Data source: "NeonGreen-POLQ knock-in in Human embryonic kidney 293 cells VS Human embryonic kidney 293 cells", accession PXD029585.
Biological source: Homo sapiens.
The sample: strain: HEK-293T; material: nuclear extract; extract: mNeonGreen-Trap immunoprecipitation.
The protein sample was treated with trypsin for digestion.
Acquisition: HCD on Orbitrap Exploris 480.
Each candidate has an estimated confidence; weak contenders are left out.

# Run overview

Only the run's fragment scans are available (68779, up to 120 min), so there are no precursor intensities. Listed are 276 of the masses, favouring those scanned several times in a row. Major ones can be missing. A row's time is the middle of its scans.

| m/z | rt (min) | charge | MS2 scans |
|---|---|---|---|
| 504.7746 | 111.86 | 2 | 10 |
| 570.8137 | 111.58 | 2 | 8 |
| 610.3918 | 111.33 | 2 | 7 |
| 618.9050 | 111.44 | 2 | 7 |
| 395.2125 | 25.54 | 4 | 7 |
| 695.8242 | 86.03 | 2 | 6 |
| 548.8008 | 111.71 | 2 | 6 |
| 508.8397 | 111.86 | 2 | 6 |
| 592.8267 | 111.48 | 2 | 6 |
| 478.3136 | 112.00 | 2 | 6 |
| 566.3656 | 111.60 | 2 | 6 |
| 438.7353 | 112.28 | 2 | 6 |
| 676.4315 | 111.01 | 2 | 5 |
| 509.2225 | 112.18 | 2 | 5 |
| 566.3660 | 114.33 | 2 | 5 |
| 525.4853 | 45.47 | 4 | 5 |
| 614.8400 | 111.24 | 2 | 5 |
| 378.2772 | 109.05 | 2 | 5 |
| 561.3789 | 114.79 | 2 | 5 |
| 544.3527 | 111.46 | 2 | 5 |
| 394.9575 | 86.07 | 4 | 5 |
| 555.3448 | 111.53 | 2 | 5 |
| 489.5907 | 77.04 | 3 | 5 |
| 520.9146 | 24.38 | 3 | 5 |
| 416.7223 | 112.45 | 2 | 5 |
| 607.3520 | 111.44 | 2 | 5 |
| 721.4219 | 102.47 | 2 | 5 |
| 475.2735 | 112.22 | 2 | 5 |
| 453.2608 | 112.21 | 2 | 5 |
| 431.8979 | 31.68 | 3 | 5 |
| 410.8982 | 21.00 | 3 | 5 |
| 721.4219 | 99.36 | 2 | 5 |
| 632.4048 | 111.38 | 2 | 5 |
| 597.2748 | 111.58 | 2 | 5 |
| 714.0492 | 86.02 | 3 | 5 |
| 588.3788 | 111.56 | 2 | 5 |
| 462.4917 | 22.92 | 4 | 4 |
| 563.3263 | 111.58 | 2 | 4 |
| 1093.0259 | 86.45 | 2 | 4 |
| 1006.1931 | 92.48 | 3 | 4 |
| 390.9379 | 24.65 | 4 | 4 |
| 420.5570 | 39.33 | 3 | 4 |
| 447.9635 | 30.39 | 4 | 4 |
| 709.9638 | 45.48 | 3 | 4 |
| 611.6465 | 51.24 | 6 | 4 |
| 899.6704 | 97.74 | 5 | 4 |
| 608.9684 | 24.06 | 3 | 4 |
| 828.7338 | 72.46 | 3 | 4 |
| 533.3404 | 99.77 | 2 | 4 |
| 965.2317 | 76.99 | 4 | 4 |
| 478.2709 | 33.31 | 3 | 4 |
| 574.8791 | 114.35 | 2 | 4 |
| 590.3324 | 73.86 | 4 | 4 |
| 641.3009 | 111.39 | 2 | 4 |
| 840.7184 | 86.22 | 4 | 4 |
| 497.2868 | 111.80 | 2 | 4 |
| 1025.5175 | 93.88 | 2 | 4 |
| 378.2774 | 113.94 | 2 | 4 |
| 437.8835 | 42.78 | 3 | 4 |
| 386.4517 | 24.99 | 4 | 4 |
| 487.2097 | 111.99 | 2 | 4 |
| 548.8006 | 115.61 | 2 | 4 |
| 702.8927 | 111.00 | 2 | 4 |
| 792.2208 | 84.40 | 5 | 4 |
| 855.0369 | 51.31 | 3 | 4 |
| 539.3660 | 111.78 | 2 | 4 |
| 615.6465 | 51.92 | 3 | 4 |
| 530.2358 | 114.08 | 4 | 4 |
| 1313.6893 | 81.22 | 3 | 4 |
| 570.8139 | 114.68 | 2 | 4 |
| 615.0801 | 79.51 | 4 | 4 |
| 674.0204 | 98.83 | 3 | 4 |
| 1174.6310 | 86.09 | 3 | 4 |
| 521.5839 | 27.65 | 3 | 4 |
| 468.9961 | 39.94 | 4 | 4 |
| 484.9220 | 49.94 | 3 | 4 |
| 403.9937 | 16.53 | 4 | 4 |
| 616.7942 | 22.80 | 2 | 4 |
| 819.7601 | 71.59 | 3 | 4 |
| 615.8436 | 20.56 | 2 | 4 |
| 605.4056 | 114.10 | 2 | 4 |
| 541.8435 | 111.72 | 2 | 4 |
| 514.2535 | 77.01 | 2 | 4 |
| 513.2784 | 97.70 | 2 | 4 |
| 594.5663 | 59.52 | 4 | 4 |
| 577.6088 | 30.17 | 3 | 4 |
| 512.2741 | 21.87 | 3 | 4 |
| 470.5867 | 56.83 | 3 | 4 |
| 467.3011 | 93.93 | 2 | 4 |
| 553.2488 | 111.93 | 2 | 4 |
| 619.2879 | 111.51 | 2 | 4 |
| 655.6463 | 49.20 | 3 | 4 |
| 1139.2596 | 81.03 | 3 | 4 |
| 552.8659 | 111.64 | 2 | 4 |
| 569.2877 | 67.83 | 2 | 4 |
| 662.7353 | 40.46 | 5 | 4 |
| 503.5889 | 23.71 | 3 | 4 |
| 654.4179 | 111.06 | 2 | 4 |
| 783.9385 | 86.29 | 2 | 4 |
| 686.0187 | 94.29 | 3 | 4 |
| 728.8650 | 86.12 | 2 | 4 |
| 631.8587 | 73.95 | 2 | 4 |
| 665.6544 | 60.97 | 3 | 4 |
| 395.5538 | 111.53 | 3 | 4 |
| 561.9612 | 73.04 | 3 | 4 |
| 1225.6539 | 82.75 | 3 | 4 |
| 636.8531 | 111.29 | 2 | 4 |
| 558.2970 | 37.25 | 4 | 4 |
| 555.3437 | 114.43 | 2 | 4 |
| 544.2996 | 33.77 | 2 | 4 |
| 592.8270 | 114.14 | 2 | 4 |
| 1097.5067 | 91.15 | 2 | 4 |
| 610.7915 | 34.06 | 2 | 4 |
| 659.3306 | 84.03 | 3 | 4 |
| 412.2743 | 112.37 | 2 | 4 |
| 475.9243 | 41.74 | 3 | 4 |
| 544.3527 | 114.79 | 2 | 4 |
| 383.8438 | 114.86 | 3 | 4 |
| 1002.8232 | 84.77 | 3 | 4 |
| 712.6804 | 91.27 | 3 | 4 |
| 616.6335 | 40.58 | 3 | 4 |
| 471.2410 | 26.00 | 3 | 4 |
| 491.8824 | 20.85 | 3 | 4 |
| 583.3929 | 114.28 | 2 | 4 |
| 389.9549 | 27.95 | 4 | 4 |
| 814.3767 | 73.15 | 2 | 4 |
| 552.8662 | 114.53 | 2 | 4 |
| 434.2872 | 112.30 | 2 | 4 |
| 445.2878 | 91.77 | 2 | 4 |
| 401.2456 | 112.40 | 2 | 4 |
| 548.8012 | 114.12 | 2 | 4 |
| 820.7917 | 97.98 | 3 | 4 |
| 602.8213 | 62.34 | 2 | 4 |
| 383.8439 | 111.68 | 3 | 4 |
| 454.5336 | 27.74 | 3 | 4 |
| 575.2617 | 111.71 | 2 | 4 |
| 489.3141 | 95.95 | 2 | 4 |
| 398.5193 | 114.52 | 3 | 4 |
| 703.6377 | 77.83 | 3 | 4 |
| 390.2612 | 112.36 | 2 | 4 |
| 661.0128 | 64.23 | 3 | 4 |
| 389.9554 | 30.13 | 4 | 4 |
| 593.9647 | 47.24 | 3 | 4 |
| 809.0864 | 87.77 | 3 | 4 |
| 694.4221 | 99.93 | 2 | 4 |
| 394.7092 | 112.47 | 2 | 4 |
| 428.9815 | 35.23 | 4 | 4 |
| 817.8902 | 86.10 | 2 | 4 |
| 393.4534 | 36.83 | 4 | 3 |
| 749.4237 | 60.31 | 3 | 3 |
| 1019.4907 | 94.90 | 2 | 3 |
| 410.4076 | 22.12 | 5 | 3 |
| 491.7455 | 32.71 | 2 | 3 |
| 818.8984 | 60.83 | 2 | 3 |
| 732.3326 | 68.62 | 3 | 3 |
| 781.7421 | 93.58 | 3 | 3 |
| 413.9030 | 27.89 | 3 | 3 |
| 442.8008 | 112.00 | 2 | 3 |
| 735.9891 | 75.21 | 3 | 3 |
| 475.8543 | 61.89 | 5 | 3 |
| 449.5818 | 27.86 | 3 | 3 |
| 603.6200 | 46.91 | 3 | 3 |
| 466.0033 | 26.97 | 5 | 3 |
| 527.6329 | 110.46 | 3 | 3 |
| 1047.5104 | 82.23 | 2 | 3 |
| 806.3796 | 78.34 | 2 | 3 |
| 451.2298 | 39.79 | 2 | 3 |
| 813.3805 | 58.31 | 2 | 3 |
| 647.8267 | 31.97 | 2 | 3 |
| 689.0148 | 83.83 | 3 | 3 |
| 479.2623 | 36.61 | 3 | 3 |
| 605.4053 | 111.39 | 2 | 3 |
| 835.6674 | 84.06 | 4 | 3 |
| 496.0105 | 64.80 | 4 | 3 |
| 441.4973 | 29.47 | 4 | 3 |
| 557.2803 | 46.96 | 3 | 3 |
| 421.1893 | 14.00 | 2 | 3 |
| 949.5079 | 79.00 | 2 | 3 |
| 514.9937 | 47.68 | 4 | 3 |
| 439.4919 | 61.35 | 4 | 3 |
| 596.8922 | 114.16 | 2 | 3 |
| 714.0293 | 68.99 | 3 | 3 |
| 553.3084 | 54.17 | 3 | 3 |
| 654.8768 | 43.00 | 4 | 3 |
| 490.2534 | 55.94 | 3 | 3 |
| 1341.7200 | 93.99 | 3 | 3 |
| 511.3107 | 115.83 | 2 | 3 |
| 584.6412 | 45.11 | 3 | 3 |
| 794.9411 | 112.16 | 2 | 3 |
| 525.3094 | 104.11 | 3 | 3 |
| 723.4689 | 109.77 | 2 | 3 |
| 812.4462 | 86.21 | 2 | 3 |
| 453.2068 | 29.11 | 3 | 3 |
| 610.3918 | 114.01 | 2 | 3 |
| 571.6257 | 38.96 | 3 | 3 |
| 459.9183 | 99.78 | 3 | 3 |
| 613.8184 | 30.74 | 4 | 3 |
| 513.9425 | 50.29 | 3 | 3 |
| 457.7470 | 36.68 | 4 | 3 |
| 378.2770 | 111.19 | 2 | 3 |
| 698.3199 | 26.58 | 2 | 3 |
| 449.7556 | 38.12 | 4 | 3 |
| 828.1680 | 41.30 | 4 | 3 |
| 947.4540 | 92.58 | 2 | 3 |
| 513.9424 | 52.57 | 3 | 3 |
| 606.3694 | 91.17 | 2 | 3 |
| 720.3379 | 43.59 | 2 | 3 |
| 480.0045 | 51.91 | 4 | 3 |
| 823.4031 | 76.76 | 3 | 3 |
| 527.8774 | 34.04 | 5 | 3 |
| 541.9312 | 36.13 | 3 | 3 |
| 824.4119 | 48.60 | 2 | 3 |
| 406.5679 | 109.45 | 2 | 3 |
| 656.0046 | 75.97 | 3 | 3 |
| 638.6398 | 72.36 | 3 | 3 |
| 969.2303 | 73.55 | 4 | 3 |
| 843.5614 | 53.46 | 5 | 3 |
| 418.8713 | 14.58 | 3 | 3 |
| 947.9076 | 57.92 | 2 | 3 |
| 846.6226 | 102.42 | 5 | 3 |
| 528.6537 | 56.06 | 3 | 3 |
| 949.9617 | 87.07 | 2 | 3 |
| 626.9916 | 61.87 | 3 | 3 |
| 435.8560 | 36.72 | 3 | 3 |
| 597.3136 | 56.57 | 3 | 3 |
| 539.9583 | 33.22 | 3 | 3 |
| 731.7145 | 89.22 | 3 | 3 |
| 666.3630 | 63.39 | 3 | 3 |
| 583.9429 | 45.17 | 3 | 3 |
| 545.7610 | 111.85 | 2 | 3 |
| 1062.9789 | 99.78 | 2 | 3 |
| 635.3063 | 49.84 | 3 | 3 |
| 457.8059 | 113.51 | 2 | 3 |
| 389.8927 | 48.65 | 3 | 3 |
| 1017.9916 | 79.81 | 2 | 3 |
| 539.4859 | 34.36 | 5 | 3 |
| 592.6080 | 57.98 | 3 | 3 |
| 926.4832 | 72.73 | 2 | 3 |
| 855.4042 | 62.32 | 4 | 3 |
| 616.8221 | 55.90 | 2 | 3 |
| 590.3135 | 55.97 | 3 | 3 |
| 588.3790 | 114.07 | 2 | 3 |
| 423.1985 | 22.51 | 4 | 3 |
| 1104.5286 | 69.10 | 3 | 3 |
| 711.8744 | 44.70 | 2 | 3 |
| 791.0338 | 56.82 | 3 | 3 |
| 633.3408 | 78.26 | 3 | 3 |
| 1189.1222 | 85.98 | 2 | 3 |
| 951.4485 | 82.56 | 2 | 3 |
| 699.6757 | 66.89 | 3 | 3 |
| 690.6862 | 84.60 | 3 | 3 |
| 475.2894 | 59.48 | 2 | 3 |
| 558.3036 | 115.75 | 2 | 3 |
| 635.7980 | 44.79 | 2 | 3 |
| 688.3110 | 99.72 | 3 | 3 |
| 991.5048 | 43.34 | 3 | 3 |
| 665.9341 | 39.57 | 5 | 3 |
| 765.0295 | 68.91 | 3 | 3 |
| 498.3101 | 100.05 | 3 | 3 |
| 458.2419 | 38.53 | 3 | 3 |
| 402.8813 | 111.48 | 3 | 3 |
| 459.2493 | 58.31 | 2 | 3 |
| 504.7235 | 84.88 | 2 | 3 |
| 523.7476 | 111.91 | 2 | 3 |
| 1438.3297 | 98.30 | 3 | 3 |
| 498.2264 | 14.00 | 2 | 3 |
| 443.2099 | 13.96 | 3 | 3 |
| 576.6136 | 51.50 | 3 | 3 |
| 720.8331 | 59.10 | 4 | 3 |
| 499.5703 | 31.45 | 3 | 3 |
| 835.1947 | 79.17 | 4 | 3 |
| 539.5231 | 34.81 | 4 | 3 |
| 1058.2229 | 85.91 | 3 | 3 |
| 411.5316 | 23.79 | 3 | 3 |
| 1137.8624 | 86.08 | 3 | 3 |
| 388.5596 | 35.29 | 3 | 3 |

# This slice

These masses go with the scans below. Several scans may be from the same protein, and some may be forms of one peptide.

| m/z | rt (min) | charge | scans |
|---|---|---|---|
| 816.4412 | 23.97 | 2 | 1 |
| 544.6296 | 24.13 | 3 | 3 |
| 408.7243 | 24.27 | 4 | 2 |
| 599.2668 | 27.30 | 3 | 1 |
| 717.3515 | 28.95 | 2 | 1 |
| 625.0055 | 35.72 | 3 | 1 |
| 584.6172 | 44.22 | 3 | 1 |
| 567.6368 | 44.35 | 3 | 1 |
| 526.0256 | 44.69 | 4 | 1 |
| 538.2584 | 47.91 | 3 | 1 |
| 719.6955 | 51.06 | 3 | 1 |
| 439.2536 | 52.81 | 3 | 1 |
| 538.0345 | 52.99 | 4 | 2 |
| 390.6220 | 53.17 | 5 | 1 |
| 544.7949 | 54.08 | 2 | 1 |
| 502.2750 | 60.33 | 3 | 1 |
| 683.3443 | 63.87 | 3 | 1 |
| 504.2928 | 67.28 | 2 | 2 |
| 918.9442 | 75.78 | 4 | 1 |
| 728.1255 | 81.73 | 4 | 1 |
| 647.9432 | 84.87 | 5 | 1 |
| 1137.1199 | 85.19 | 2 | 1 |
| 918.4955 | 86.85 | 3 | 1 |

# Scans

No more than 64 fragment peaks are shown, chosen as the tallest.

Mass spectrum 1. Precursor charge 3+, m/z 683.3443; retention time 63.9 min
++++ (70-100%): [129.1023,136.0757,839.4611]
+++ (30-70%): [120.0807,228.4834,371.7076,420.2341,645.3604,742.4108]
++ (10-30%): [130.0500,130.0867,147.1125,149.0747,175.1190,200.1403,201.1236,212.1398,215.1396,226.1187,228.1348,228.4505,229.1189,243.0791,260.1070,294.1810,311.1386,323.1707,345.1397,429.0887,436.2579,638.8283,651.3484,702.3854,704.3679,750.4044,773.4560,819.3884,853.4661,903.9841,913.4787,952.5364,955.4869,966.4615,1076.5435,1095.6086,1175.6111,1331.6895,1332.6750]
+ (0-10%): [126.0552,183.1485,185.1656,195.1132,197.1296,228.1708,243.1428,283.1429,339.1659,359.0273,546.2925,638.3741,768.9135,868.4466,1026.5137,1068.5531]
Annotation:
| m/z | ion |
|---|---|
| 147.1125 | y1 +K |
| 294.1810 | y2 +F |
| 651.3484 | y5 +NKD |
| 913.4787 | y7 +YV |
| 1076.5435 | y8 +Y |
| 1175.6111 | y9 +V |
| 1331.6895 | y11 +GV |
| 260.1070 | b2 +MQ |
| 129.1023 | y1-H2O |
| 130.0867 | y1-NH3 |
| 243.0791 | b2-NH3 |
| 345.1397 | int. TEN |
| 120.0807 | F immonium |
| 136.0757 | Y immonium |
Peptide: MQTENLGVVYYVNKDFK 99%
From: DnaJ homolog subfamily B member 14 (DNAJB14, Q8TBM8)
Probable co-eluting peptide: VKPTFSLPPQLPPPVNTSK/3 at m/z 683.06, with b2 228.1708, y6 645.3604, y7 742.4108, b7 773.4560, y8 839.4611

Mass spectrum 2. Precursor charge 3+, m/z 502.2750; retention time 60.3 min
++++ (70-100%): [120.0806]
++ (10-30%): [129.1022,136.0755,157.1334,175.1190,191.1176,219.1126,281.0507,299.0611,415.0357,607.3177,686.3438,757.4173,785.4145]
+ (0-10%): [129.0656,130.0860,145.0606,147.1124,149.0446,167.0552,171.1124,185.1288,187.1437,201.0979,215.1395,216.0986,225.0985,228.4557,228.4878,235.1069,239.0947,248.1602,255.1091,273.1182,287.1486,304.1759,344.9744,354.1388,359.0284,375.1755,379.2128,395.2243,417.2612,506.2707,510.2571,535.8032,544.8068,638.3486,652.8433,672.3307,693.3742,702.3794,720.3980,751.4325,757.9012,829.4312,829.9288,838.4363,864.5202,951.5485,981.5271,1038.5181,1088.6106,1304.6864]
Annotation:
| m/z | ion |
|---|---|
| 175.1190 | y1 +R |
| 506.2707 | y3 +LW[Dioxidation] |
| 607.3177 | y4 +T |
| 720.3980 | y5 +L |
| 215.1395 | b2 +IT |
| 686.3438 | b6 |
| 785.4145 | b7 +V |
| 375.1755 | y2-H2O |
| 981.5271 | b9-H2O |
| 187.1437 | a2 |
| 757.4173 | a7 |
Peptide: ITREEGVLTLW[Dioxidation]R 90%
From: Mitochondrial 2-oxoglutarate/malate carrier protein (SLC25A11, Q02978)

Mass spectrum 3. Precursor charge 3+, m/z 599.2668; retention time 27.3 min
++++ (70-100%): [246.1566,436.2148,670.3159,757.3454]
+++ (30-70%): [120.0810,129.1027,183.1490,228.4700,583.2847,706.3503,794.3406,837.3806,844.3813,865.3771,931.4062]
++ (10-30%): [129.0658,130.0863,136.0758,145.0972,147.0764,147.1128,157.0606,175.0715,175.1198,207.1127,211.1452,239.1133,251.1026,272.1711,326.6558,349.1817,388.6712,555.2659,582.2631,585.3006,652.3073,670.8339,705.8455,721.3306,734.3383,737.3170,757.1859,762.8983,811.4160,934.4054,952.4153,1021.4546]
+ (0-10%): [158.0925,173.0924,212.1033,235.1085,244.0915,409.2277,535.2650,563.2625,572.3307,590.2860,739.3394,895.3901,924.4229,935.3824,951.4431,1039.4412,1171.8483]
Annotation:
| m/z | ion |
|---|---|
| 175.1198 | y1 +R |
| 349.1817 | y3 +SS |
| 436.2148 | y4 +S |
| 583.2847 | y5 +F |
| 670.3159 | y6 +S |
| 757.3454 | y7 +S |
| 844.3813 | y8 +S |
| 931.4062 | y9 +S |
| 563.2625 | b4 |
| 737.3170 | b6 +SS |
| 794.3406 | b7 +G |
| 865.3771 | b8 +A |
| 952.4153 | b9 +S |
| 1039.4412 | b10 +S |
| 158.0925 | y1-NH3 |
| 652.3073 | y6-H2O |
| 326.6558 | y6-H2O++ |
| 739.3394 | y7-H2O |
| 388.6712 | b7-H2O++ |
| 934.4054 | b9-H2O |
| 935.3824 | b9-NH3 |
| 251.1026 | a2 |
| 535.2650 | a4 |
| 837.3806 | a8 |
| 129.0658 | int. GA |
| 147.0764 | int. SS-CO |
| 157.0606 | int. SS-H2O |
| 175.0715 | int. SS |
| 207.1127 | int. SF-CO |
| 235.1085 | int. SF |
| 120.0810 | F immonium |
| 136.0758 | Y immonium |
Peptide: DYRQSSGASSSSFSSSR 99%
From: ATP-dependent RNA helicase DDX3X (DDX3X, O00571)

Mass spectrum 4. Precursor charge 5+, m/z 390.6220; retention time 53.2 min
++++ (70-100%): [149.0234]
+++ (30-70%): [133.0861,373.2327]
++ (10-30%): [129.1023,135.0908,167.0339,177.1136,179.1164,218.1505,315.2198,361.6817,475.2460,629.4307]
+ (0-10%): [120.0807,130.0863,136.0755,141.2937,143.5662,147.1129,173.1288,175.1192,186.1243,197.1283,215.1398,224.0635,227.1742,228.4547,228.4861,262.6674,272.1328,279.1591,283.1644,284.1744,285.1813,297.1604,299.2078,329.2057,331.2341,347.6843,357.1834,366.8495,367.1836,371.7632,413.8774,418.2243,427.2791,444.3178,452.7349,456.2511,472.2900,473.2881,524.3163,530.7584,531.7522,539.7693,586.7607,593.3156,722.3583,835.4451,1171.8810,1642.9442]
Annotation:
| m/z | ion |
|---|---|
| 147.1129 | y1 +K |
| 218.1505 | y2 +A |
| 331.2341 | y3 +L |
| 444.3178 | y4 +L |
| 629.4307 | y6 +GK |
| 315.2198 | y6++ |
| 371.7632 | y7++ +I |
| 357.1834 | b3 +AER |
| 456.2511 | b4 +V |
| 593.3156 | b5 +H |
| 297.1604 | b5++ |
| 722.3583 | b6 +E |
| 361.6817 | b6++ |
| 835.4451 | b7 +L |
| 418.2243 | b7++ |
| 475.2460 | b8++ +N |
| 539.7693 | b9++ +E |
| 129.1023 | y1-H2O |
| 130.0863 | y1-NH3 |
| 427.2791 | y8-H2O++ |
| 530.7584 | b9-H2O++ |
| 299.2078 | int. IGK |
Peptide: AERVHELNEEIGKLLAK 99%
From: Putative RNA-binding protein Luc7-like 2 (LUC7L2, Q9Y383)

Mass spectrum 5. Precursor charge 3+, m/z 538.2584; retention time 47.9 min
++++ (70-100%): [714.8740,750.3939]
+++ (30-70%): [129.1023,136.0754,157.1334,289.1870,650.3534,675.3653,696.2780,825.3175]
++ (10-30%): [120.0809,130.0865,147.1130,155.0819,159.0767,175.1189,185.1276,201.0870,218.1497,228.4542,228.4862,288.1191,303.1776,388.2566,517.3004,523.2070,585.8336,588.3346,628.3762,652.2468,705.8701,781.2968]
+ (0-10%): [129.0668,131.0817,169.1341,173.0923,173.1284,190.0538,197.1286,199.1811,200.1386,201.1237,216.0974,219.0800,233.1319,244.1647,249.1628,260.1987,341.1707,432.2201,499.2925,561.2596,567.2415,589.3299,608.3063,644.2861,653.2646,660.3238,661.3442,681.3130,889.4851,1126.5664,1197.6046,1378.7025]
Annotation:
| m/z | ion |
|---|---|
| 147.1130 | y1 +K |
| 218.1497 | y2 +A |
| 289.1870 | y3 +A |
| 388.2566 | y4 +V |
| 517.3004 | y5 +E |
| 588.3346 | y6 +A |
| 675.3653 | y7 +S |
| 185.1276 | b2 +LA |
| 567.2415 | b5 +E[Cation:Al]TQ |
| 696.2780 | b6 +E |
| 825.3175 | b7 +E |
| 129.1023 | y1-H2O |
| 130.0865 | y1-NH3 |
| 200.1386 | y2-H2O |
| 201.1237 | y2-NH3 |
| 499.2925 | y5-H2O |
| 157.1334 | a2 |
| 288.1191 | int. SAE |
Peptide: LAETQEEISAEVAAK with an aluminium ion in place of three protons (+23.958 Da); the site is not settled 90%
From: Putative RNA-binding protein Luc7-like 2 (LUC7L2, Q9Y383)

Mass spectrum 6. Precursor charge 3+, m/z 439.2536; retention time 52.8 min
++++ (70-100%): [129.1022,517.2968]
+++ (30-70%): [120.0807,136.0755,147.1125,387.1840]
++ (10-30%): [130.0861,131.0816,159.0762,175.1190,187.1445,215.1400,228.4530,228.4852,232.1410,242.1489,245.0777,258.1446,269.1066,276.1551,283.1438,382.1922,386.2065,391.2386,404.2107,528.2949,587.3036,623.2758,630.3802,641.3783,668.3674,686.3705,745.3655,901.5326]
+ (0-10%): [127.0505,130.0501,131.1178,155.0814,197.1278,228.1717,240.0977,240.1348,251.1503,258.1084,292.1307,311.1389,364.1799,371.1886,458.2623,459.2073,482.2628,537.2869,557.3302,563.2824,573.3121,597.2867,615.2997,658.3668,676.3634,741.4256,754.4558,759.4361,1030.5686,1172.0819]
Annotation:
| m/z | ion |
|---|---|
| 147.1125 | y1 +K |
| 276.1551 | y2 +E |
| 404.2107 | y3 +Q |
| 517.2968 | y4 +L |
| 630.3802 | y5 +I |
| 228.1717 | b2 +VK |
| 557.3302 | b5 +TLD |
| 686.3705 | b6 +E |
| 129.1022 | y1-H2O |
| 130.0861 | y1-NH3 |
| 258.1446 | y2-H2O |
| 386.2065 | y3-H2O |
| 387.1840 | y3-NH3 |
| 371.1886 | int. LQE |
| 458.2623 | int. KTLD |
| 459.2073 | int. TLDE |
Peptide: VKTLDEILQEK 99%
From: Cyclin-dependent kinase 11B (CDK11B, P21127) (or a close relative)

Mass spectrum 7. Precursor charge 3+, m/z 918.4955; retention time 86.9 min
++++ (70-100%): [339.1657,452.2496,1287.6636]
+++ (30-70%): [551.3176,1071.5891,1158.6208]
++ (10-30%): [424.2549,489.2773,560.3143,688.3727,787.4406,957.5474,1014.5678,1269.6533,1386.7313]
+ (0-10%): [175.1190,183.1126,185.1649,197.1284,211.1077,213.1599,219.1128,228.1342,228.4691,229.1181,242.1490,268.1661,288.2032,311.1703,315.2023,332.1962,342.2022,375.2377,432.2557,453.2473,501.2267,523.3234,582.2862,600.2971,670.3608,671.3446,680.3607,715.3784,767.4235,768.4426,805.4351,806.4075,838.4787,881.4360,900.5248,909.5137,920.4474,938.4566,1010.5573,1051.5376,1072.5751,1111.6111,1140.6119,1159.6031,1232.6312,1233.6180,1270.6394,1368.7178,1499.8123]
Annotation: no ion series assigned
Peptide: not identified

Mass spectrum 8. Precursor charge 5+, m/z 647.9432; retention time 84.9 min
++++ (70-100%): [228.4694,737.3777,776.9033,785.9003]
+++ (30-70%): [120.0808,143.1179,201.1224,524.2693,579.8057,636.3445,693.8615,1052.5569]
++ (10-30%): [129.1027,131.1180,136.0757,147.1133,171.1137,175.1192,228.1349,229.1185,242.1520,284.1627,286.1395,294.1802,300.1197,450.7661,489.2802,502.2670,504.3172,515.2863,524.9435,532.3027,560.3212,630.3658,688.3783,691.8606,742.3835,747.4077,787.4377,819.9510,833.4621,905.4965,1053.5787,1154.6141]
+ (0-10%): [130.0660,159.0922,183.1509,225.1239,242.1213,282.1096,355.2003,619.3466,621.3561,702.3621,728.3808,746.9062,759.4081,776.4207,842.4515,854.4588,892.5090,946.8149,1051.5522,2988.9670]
Annotation:
| m/z | ion |
|---|---|
| 175.1192 | y1 +R |
| 450.7661 | y7++ |
| 515.2863 | y8++ +E |
| 579.8057 | y9++ +E |
| 636.3445 | y10++ +I |
| 693.8615 | y11++ +D |
| 737.3777 | y12++ +S |
| 785.9003 | y13++ +P |
| 524.2693 | y13+++ |
| 842.4515 | y14++ +L |
| 171.1137 | b2 +GL |
| 286.1395 | b3 +D |
| 532.3027 | b10++ |
| 355.2003 | b10+++ |
| 776.9033 | b14++ |
| 833.4621 | b15++ +L |
| 621.3561 | y5-NH3 |
| 728.3808 | y12-H2O++ |
| 143.1179 | a2 |
| 201.1224 | int. IS |
| 228.1349 | int. IN |
| 229.1185 | int. LD |
| 282.1096 | int. PSD-H2O |
| 300.1197 | int. PSD |
| 120.0808 | F immonium |
| 136.0757 | Y immonium |
Peptide: GLDISNVKHVINFDLPSDIEEYVHRIGR 90%
From: ATP-dependent RNA helicase DDX3X (DDX3X, O00571)

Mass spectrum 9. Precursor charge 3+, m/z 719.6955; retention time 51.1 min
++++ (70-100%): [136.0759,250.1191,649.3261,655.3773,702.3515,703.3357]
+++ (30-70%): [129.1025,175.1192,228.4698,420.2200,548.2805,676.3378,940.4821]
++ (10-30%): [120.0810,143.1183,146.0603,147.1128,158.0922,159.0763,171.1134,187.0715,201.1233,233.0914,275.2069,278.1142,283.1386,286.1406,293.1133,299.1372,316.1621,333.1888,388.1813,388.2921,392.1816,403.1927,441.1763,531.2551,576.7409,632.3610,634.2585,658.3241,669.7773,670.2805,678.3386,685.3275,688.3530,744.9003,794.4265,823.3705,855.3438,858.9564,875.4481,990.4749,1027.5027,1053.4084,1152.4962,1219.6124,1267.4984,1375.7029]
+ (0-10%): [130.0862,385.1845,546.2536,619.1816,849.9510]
Annotation:
| m/z | ion |
|---|---|
| 147.1128 | y1 +K |
| 275.2069 | y2 +K |
| 388.2921 | y3 +L |
| 632.3610 | y5 +ED |
| 875.4481 | y8 +AGD |
| 990.4749 | y9 +D |
| 1219.6124 | y11 +TK |
| 1375.7029 | y13 +GV |
| 688.3530 | y13++ |
| 744.9003 | y14++ +L |
| 794.4265 | y15++ +V |
| 858.9564 | y16++ +E |
| 940.4821 | y17++ +Y |
| 278.1142 | b2 +NY |
| 441.1763 | b3 +Y |
| 129.1025 | y1-H2O |
| 130.0862 | y1-NH3 |
| 849.9510 | y16-H2O++ |
| 250.1191 | a2 |
| 392.1816 | int. YEV |
| 136.0759 | Y immonium |
Peptide: NYYEVLGVTKDAGDEDLKK 99%
From: DnaJ homolog subfamily B member 14 (DNAJB14, Q8TBM8)

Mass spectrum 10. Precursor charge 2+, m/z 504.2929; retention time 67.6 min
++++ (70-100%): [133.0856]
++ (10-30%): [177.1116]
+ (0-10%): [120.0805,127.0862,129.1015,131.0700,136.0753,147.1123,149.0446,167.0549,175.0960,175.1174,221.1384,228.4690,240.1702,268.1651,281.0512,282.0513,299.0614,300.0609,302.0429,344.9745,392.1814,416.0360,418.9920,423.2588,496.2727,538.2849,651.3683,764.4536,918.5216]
Annotation: no ion series assigned
Peptide: no peptide assigned

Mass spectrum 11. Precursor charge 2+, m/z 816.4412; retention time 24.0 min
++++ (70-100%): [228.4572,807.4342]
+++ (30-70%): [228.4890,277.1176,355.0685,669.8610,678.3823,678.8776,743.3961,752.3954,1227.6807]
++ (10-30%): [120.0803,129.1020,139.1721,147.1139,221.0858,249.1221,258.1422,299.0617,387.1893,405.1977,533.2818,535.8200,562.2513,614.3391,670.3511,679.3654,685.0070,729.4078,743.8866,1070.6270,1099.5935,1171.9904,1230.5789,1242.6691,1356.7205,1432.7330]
Annotation:
| m/z | ion |
|---|---|
| 147.1139 | y1 +K |
| 405.1977 | y3 +EE |
| 729.4078 | y6 +PVK |
| 1070.6270 | y9 +GRK |
| 535.8200 | y9++ |
| 1242.6691 | y11 +GD |
| 678.3823 | y12++ +L |
| 277.1176 | b2 +FE |
| 562.2513 | b5 +LGD |
| 1099.5935 | b10 |
| 1227.6807 | b11 +K |
| 614.3391 | b11++ |
| 1356.7205 | b12 +E |
| 678.8776 | b12++ |
| 743.3961 | b13++ +E |
| 129.1020 | y1-H2O |
| 258.1422 | y2-H2O |
| 387.1893 | y3-H2O |
| 669.8610 | b12-H2O++ |
| 670.3511 | b12-NH3++ |
| 249.1221 | a2 |
| 807.4342 | precursor-H2O++ |
| 120.0803 | F immonium |
Peptide: FELGDGRKPVKEEK 99%
From: a variant or close relative of Cyclin-dependent kinase 11B (CDK11B, P21127)

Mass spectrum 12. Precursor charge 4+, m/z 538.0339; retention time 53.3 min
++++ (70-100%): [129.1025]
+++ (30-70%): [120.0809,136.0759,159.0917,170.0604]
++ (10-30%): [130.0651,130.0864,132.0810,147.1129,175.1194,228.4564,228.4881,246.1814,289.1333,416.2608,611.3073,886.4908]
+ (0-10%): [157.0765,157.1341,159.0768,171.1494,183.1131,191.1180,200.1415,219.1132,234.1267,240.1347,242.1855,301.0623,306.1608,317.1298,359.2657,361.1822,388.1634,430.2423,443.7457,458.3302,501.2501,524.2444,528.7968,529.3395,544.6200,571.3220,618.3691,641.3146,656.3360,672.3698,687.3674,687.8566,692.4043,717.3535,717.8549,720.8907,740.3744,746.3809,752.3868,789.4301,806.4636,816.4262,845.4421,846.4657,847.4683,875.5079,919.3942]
Annotation:
| m/z | ion |
|---|---|
| 147.1129 | y1 +K |
| 246.1814 | y2 +V |
| 359.2657 | y3 +L |
| 458.3302 | y4 +V |
| 789.4301 | y7 +SED |
| 886.4908 | y8 +P |
| 443.7457 | y8++ |
| 687.8566 | y13++ |
| 752.3868 | y14++ +E |
| 816.4262 | y15++ +K |
| 544.6200 | y15+++ |
| 129.1025 | y1-H2O |
| 130.0864 | y1-NH3 |
| 306.1608 | a2 |
| 641.3146 | int. PSEDVL |
| 120.0809 | F immonium |
| 159.0917 | W immonium |
Peptide: WFALKESGSEKPSEDVLVK 99%
From: A-kinase anchor protein 17A (AKAP17A, Q02040)

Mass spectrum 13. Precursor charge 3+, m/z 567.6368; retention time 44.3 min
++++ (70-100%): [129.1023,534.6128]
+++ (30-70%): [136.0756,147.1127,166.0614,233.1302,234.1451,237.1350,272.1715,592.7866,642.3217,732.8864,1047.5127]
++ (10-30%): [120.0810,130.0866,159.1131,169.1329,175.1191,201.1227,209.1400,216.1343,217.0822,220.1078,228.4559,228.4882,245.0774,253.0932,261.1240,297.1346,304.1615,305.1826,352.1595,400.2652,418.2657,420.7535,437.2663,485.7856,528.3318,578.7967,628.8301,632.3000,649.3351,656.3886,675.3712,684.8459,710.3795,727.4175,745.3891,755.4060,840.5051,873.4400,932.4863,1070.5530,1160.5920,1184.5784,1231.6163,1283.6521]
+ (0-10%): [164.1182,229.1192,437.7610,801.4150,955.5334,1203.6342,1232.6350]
Annotation:
| m/z | ion |
|---|---|
| 147.1127 | y1 +K |
| 234.1451 | y2 +S |
| 305.1826 | y3 +A |
| 418.2657 | y4 +I |
| 710.3795 | y6 +YE |
| 675.3712 | y12++ |
| 732.8864 | y13++ +D |
| 801.4150 | y14++ +H |
| 534.6128 | y14+++ |
| 237.1350 | b2 +VH |
| 352.1595 | b3 +D |
| 233.1302 | b4++ +L |
| 1283.6521 | b11 |
| 642.3217 | b11++ |
| 129.1023 | y1-H2O |
| 130.0866 | y1-NH3 |
| 216.1343 | y2-H2O |
| 201.1227 | y4-NH3++ |
| 209.1400 | a2 |
| 136.0756 | Y immonium |
Peptide: VHDLALRADYEIASK 99%
From: Putative RNA-binding protein Luc7-like 2 (LUC7L2, Q9Y383)

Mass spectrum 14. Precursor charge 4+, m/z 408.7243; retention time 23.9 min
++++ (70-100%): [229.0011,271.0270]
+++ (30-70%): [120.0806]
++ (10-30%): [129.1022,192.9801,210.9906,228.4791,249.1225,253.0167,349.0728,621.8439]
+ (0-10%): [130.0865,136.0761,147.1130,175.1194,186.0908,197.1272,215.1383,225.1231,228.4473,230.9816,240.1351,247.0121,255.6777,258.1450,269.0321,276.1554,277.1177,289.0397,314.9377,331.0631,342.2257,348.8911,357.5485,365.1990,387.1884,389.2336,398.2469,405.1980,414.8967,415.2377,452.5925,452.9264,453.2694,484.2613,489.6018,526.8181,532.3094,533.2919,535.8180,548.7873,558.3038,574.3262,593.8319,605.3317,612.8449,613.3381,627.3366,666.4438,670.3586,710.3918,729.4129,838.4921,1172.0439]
The same neutral mass as scan 11, in a different charge state and at about the same time. The peaks in common include scan 11's b2, y1, y3, y6 and y9++.
Annotation:
| m/z | ion |
|---|---|
| 147.1130 | y1 +K |
| 276.1554 | y2 +E |
| 405.1980 | y3 +E |
| 533.2919 | y4 +K |
| 729.4129 | y6 +PV |
| 535.8180 | y9++ +GRK |
| 357.5485 | y9+++ |
| 621.8439 | y11++ +GD |
| 414.8967 | y11+++ |
| 452.5925 | y12+++ +L |
| 277.1177 | b2 +FE |
| 129.1022 | y1-H2O |
| 130.0865 | y1-NH3 |
| 258.1450 | y2-H2O |
| 387.1884 | y3-H2O |
| 526.8181 | y9-H2O++ |
| 670.3586 | b12-NH3++ |
| 249.1225 | a2 |
| 342.2257 | int. GRK |
| 120.0806 | F immonium |
Peptide: FELGDGRKPVKEEK 99%
From: a variant or close relative of Cyclin-dependent kinase 11B (CDK11B, P21127)

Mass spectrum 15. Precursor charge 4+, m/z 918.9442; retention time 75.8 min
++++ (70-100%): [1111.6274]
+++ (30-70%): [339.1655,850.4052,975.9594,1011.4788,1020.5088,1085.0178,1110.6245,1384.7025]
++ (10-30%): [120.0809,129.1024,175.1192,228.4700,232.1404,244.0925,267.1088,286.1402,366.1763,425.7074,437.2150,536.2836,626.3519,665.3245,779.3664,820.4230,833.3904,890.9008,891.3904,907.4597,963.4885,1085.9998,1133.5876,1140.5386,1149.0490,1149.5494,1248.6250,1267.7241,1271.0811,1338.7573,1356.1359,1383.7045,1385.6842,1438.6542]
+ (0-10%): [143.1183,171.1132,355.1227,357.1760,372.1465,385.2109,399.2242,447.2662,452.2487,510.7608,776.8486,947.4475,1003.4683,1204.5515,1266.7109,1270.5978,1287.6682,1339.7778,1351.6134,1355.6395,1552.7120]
Annotation:
| m/z | ion |
|---|---|
| 175.1192 | y1 +R |
| 232.1404 | y2 +G |
| 447.2662 | y4 +SK |
| 820.4230 | y9 |
| 907.4597 | y10 +S |
| 1149.5494 | y12 +NQ |
| 1351.6134 | y14 +SD |
| 1438.6542 | y15 +S |
| 1552.7120 | y16 +N |
| 776.8486 | y16++ |
| 833.3904 | y17++ +L |
| 890.9008 | y18++ +D |
| 947.4475 | y19++ +L |
| 975.9594 | y20++ +G |
| 1011.4788 | y21++ +A |
| 1085.0178 | y22++ +F |
| 1149.0490 | y23++ +Q |
| 1270.5978 | y25++ +DQ |
| 1355.6395 | y27++ +GL |
| 1003.4683 | y30+++ +NAL |
| 267.1088 | b2 +[Acetyl]-SH |
| 366.1763 | b3 +V |
| 437.2150 | b4 +A |
| 536.2836 | b5 +V |
| 665.3245 | b6 +E |
| 779.3664 | b7 +N |
| 850.4052 | b8 +A |
| 425.7074 | b8++ |
| 963.4885 | b9 +L |
| 1020.5088 | b10 +G |
| 510.7608 | b10++ |
| 1133.5876 | b11 +L |
| 1248.6250 | b12 +D |
| 1140.5386 | y23-NH3++ |
| 1204.5515 | y24-NH3++ |
| 143.1183 | int. VA-CO |
| 171.1132 | int. VA |
| 244.0925 | int. EN |
| 286.1402 | int. GLD |
| 357.1760 | int. LDQ |
| 399.2242 | int. VAVE |
| 120.0809 | F immonium |
| 1356.1359 | y27++ isotope |
Peptide: [Acetyl]-SHVAVENALGLDQQFAGLDLNSSDNQSGGSTASKGR 99%
From: ATP-dependent RNA helicase DDX3X (DDX3X, O00571)

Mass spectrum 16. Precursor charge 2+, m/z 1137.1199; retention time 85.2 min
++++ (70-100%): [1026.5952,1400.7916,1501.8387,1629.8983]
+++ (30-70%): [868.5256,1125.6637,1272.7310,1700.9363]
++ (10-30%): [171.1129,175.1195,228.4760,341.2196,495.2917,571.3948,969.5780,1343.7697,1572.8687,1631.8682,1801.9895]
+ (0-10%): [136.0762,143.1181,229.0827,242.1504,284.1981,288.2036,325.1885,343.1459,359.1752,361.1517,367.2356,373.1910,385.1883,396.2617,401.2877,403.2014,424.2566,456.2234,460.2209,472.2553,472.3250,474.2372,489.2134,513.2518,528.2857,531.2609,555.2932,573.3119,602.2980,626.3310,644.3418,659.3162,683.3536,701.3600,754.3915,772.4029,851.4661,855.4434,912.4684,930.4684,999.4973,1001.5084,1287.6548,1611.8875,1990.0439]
Annotation:
| m/z | ion |
|---|---|
| 175.1195 | y1 +R |
| 288.2036 | y2 +I |
| 401.2877 | y3 +L |
| 472.3250 | y4 +A |
| 571.3948 | y5 +V |
| 868.5256 | y8 +PAE |
| 969.5780 | y9 +T |
| 1026.5952 | y10 +G |
| 1125.6637 | y11 +V |
| 1272.7310 | y12 +F |
| 1343.7697 | y13 +A |
| 1400.7916 | y14 +G |
| 1501.8387 | y15 +T |
| 1572.8687 | y16 +A |
| 1629.8983 | y17 +G |
| 1700.9363 | y18 +A |
| 1801.9895 | y19 +T |
| 1990.0439 | y21 +GM |
| 171.1129 | b2 +AV |
| 284.1981 | b3 +I |
| 341.2196 | b4 +G |
| 472.2553 | b5 +M |
| 573.3119 | b6 +T |
| 644.3418 | b7 +A |
| 701.3600 | b8 +G |
| 772.4029 | b9 +A |
| 930.4684 | b11 +TG |
| 1001.5084 | b12 +A |
| 1611.8875 | y17-H2O |
| 555.2932 | b6-H2O |
| 626.3310 | b7-H2O |
| 683.3536 | b8-H2O |
| 754.3915 | b9-H2O |
| 855.4434 | b10-H2O |
| 912.4684 | b11-H2O |
| 143.1181 | a2 |
| 361.1517 | int. GMTA |
| 403.2014 | int. IGMT |
Peptide: AVIGMTAGATGAFVGTPAEVALIR 99%
From: Mitochondrial 2-oxoglutarate/malate carrier protein (SLC25A11, Q02978)

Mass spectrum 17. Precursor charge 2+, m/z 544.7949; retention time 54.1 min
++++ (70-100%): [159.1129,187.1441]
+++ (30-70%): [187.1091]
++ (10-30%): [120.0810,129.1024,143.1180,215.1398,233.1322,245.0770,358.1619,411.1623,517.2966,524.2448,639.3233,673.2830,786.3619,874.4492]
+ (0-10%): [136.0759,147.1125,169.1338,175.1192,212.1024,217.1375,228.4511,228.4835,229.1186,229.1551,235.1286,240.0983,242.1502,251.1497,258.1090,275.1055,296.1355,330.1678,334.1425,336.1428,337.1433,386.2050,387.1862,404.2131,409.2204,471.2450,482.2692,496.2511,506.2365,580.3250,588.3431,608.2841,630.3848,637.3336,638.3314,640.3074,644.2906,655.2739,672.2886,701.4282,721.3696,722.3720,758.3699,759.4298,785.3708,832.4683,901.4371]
Against scan 6, this peptide measures about 227.16 Da lighter. Shared peaks include that scan's y1, y3, y4 and y5. Moved by the same mass: that scan's b5 to 330.1678 (b3 here).
Annotation:
| m/z | ion |
|---|---|
| 147.1125 | y1 +K |
| 404.2131 | y3 +QE |
| 517.2966 | y4 +L |
| 630.3848 | y5 +I |
| 759.4298 | y6 +E |
| 874.4492 | y7 +D |
| 215.1398 | b2 +TL |
| 330.1678 | b3 +D |
| 129.1024 | y1-H2O |
| 386.2050 | y3-H2O |
| 387.1862 | y3-NH3 |
| 187.1441 | a2 |
| 358.1619 | int. LDE |
| 471.2450 | int. LDEI |
Peptide: TLDEILQEK 99%
From: Cyclin-dependent kinase 11B (CDK11B, P21127) (or a close relative)

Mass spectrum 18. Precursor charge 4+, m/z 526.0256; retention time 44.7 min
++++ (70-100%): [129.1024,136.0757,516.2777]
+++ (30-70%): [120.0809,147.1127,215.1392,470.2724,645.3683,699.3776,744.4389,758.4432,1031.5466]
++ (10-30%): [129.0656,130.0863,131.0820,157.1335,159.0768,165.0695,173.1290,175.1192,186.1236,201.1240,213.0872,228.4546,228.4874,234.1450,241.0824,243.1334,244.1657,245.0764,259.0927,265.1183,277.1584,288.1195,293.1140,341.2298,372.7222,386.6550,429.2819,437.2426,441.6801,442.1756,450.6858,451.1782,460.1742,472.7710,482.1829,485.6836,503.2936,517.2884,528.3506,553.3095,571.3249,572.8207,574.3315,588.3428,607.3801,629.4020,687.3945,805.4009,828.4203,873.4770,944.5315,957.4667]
Annotation:
| m/z | ion |
|---|---|
| 175.1192 | y1 +R |
| 503.2936 | y4 +KAE |
| 574.3315 | y5 +A |
| 645.3683 | y6 +A |
| 744.4389 | y7 +V |
| 372.7222 | y7++ |
| 873.4770 | y8 +E |
| 437.2426 | y8++ |
| 1031.5466 | y10 +SA |
| 516.2777 | y10++ |
| 572.8207 | y11++ +I |
| 341.2298 | b3 +RLA |
| 470.2724 | b4 +E |
| 571.3249 | b5 +T |
| 699.3776 | b6 +Q |
| 828.4203 | b7 +E |
| 957.4667 | b8 +E |
| 553.3095 | b5-H2O |
| 277.1584 | b5-H2O++ |
| 288.1195 | int. SAE |
Peptide: RLAETQEEISAEVAAKAER 99%
From: Putative RNA-binding protein Luc7-like 2 (LUC7L2, Q9Y383)

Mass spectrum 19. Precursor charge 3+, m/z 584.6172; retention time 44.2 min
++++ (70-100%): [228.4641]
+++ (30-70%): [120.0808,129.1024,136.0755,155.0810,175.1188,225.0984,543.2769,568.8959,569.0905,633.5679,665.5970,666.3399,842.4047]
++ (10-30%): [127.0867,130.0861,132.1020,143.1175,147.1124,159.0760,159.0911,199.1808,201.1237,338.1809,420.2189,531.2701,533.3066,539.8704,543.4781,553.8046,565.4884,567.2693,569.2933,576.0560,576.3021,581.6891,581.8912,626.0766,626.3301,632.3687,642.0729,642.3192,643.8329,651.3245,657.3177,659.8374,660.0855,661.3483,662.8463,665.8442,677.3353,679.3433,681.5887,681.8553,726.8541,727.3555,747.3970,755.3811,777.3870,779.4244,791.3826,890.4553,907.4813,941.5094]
Annotation:
| m/z | ion |
|---|---|
| 175.1188 | y1 +R |
| 420.2189 | y4 +SGT |
| 533.3066 | y5 +L |
| 632.3687 | y6 +V |
| 747.3970 | y7 +D |
| 225.0984 | b2 +SH |
| 338.1809 | b3 +L |
Peptide: SHLLNCCPHDVLSGTR 90%
From: Putative RNA-binding protein Luc7-like 2 (LUC7L2, Q9Y383)

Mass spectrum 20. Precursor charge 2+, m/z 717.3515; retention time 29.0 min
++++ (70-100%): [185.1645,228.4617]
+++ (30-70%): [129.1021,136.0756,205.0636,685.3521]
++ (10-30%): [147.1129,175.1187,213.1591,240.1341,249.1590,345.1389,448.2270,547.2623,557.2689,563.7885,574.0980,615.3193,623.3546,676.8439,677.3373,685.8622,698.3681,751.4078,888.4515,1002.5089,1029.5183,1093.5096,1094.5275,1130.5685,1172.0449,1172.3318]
Annotation:
| m/z | ion |
|---|---|
| 175.1187 | y1 +R |
| 623.3546 | y5 |
| 751.4078 | y6 +Q |
| 1002.5089 | y8 +NH |
| 1130.5685 | y9 +Q |
| 615.3193 | y10++ +V |
| 205.0636 | b2 +GM[Oxidation] |
| 557.2689 | y9-NH3++ |
| 240.1341 | b3-CH4SO |
| 685.3521 | precursor-CH4SO++ |
Peptide: GM[Oxidation]VQNHQFSTLR 99%
From: A-kinase anchor protein 17A (AKAP17A, Q02040)

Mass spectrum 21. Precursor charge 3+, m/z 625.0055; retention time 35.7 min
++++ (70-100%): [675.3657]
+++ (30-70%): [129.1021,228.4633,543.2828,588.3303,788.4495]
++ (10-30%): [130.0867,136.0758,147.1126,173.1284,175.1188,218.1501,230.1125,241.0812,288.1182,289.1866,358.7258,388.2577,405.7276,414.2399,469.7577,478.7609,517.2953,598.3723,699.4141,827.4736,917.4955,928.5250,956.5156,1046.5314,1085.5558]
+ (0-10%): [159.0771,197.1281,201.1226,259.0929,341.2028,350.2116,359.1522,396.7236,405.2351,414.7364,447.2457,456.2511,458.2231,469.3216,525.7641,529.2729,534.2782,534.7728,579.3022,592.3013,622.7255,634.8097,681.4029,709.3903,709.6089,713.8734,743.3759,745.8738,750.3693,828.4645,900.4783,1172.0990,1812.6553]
Against scan 5, the neutral mass is about 260.24 Da heavier. Shared peaks include scan 5's y1, y2, y3, y4, y5, y6 and y7. Moved by the same mass: scan 5's b5 to 827.4736 (b7 here), b6 to 956.5156 (b8 here), b7 to 1085.5558 (b9 here).
Annotation:
| m/z | ion |
|---|---|
| 147.1126 | y1 +K |
| 218.1501 | y2 +A |
| 289.1866 | y3 +A |
| 388.2577 | y4 +V |
| 517.2953 | y5 +E |
| 588.3303 | y6 +A |
| 675.3657 | y7 +S |
| 788.4495 | y8 +I |
| 917.4955 | y9 +E |
| 1046.5314 | y10 +E |
| 469.3216 | b4 |
| 598.3723 | b5 +E |
| 699.4141 | b6 +T |
| 350.2116 | b6++ |
| 827.4736 | b7 +Q |
| 414.2399 | b7++ |
| 956.5156 | b8 +E |
| 478.7609 | b8++ |
| 1085.5558 | b9 +E |
| 543.2828 | b9++ |
| 743.3759 | b13++ |
| 129.1021 | y1-H2O |
| 130.0867 | y1-NH3 |
| 201.1226 | y2-NH3 |
| 681.4029 | b6-H2O |
| 341.2028 | b6-H2O++ |
| 405.2351 | b7-H2O++ |
| 405.7276 | b7-NH3++ |
| 469.7577 | b8-H2O++ |
| 534.2782 | b9-H2O++ |
| 534.7728 | b9-NH3++ |
| 928.5250 | a8 |
| 159.0771 | int. SA |
| 230.1125 | int. TQ |
| 241.0812 | int. EE-H2O |
| 259.0929 | int. EE |
| 288.1182 | int. SAE |
Peptide: KRLAETQEEISAEVAAK 99%
From: Putative RNA-binding protein Luc7-like 2 (LUC7L2, Q9Y383)

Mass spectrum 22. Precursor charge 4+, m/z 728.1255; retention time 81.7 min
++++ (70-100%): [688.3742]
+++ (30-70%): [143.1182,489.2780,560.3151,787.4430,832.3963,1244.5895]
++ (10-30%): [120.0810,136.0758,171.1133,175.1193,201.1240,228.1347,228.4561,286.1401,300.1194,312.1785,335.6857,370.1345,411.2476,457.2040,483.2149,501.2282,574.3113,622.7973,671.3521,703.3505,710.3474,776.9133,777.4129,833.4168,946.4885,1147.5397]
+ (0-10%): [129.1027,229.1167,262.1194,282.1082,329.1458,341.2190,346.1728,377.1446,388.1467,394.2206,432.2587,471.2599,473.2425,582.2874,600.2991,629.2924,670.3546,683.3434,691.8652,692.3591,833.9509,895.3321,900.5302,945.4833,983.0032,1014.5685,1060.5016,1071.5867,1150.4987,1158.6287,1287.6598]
Compared with scan 8, the neutral mass is about 326.21 Da lighter. Shared peaks include scan 8's b2, b3, b14++ and y1. Moved by the same mass, divided by the ion's charge: that scan's y10++ to 473.2425 (y7++ here), y13++ to 622.7973 (y10++ here).
Annotation:
| m/z | ion |
|---|---|
| 175.1193 | y1 +R |
| 312.1785 | y2 +H |
| 411.2476 | y3 +V |
| 574.3113 | y4 +Y |
| 703.3505 | y5 +E |
| 832.3963 | y6 +E |
| 945.4833 | y7 +I |
| 473.2425 | y7++ |
| 1060.5016 | y8 +D |
| 1147.5397 | y9 +S |
| 1244.5895 | y10 +P |
| 622.7973 | y10++ |
| 171.1133 | b2 +GL |
| 286.1401 | b3 +D |
| 600.2991 | b6 +ISN |
| 776.9133 | b14++ |
| 983.0032 | b18++ |
| 394.2206 | y3-NH3 |
| 582.2874 | b6-H2O |
| 143.1182 | a2 |
| 282.1082 | int. PSD-H2O |
| 300.1194 | int. PSD |
| 377.1446 | int. NFD |
| 120.0810 | F immonium |
| 136.0758 | Y immonium |
| 777.4129 | b14++ isotope |
Peptide: GLDISNVKHVINFDLPSDIEEYVHR 99%
From: ATP-dependent RNA helicase DDX3X (DDX3X, O00571)

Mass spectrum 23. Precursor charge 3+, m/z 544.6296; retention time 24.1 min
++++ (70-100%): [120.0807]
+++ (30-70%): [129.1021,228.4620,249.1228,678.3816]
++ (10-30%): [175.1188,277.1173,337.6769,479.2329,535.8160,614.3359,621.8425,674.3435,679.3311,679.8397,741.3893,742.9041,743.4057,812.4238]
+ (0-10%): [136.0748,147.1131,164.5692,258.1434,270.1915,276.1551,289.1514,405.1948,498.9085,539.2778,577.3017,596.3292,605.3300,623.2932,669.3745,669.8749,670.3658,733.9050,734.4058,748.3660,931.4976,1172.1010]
The same neutral mass as scan 11, at another charge and at about the same time. Recurring here: scan 11's b2, b11++, y1, y3, y9++ and y12++.
Annotation:
| m/z | ion |
|---|---|
| 147.1131 | y1 +K |
| 276.1551 | y2 +E |
| 405.1948 | y3 +E |
| 535.8160 | y9++ |
| 621.8425 | y11++ +GD |
| 678.3816 | y12++ +L |
| 742.9041 | y13++ +E |
| 277.1173 | b2 +FE |
| 614.3359 | b11++ |
| 129.1021 | y1-H2O |
| 258.1434 | y2-H2O |
| 669.3745 | y12-H2O++ |
| 733.9050 | y13-H2O++ |
| 605.3300 | b11-H2O++ |
| 249.1228 | a2 |
| 120.0807 | F immonium |
| 669.8749 | y12-H2O++ isotope |
| 734.4058 | y13-H2O++ isotope |
| 743.4057 | y13++ isotope |
Peptide: FELGDGRKPVKEEK 99%
From: a variant or close relative of Cyclin-dependent kinase 11B (CDK11B, P21127)

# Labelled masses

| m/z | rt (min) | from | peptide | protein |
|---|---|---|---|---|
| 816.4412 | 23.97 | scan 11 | FELGDGRKPVKEEK | a variant or close relative of CDK11B |
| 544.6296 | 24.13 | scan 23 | FELGDGRKPVKEEK | a variant or close relative of CDK11B |
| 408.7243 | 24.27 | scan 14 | FELGDGRKPVKEEK | a variant or close relative of CDK11B |
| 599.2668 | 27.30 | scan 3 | DYRQSSGASSSSFSSSR | DDX3X |
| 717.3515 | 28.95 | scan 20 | GM[Oxidation]VQNHQFSTLR | AKAP17A |
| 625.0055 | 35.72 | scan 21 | KRLAETQEEISAEVAAK | LUC7L2 |
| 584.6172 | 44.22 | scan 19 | SHLLNCCPHDVLSGTR | LUC7L2 |
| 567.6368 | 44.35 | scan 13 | VHDLALRADYEIASK | LUC7L2 |
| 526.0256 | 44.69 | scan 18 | RLAETQEEISAEVAAKAER | LUC7L2 |
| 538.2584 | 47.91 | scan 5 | LAETQEEISAEVAAK with an aluminium ion in place of three protons (+23.958 Da) (unlocalised) | LUC7L2 |
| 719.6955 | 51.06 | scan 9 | NYYEVLGVTKDAGDEDLKK | DNAJB14 |
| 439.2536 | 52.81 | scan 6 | VKTLDEILQEK | CDK11B (or a close relative) |
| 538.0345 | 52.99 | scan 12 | WFALKESGSEKPSEDVLVK | AKAP17A |
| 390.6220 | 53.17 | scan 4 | AERVHELNEEIGKLLAK | LUC7L2 |
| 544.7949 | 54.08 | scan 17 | TLDEILQEK | CDK11B (or a close relative) |
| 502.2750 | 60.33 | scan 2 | ITREEGVLTLW[Dioxidation]R | SLC25A11 |
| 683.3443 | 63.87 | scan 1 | MQTENLGVVYYVNKDFK | DNAJB14 |
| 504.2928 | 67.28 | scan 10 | unlabelled | - |
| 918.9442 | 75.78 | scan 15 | [Acetyl]-SHVAVENALGLDQQFAGLDLNSSDNQSGGSTASKGR | DDX3X |
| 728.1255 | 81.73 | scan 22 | GLDISNVKHVINFDLPSDIEEYVHR | DDX3X |
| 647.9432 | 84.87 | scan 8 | GLDISNVKHVINFDLPSDIEEYVHRIGR | DDX3X |
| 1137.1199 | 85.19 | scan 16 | AVIGMTAGATGAFVGTPAEVALIR | SLC25A11 |
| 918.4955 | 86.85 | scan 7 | unlabelled | - |

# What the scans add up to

- Scans 1 and 9: 2 peptides of DnaJ homolog subfamily B member 14 (DNAJB14, Q8TBM8). These scans cover residues 108-126 and 289-305 of its 379 residues.
- Scans 2 and 16: 2 peptides of Mitochondrial 2-oxoglutarate/malate carrier protein (SLC25A11, Q02978). These scans cover residues 123-146 and 171-182 of its 314 residues.
- Scans 3, 8, 15 and 22: 4 peptides of ATP-dependent RNA helicase DDX3X (DDX3X, O00571). These scans cover residues 2-37, 504-531 and 601-617 of its 662 residues.
- Scans 4, 5, 13, 18, 19 and 21: 6 peptides of Putative RNA-binding protein Luc7-like 2 (LUC7L2, Q9Y383). These scans cover residues 38-53, 62-76 and 106-139 of its 392 residues.
- Scans 6, 11, 14, 17 and 23: 3 peptides of Cyclin-dependent kinase 11B (CDK11B, P21127) or of its close relatives.
- Scans 12 and 20: 2 peptides of A-kinase anchor protein 17A (AKAP17A, Q02040). These scans cover residues 57-68 and 158-176 of its 695 residues.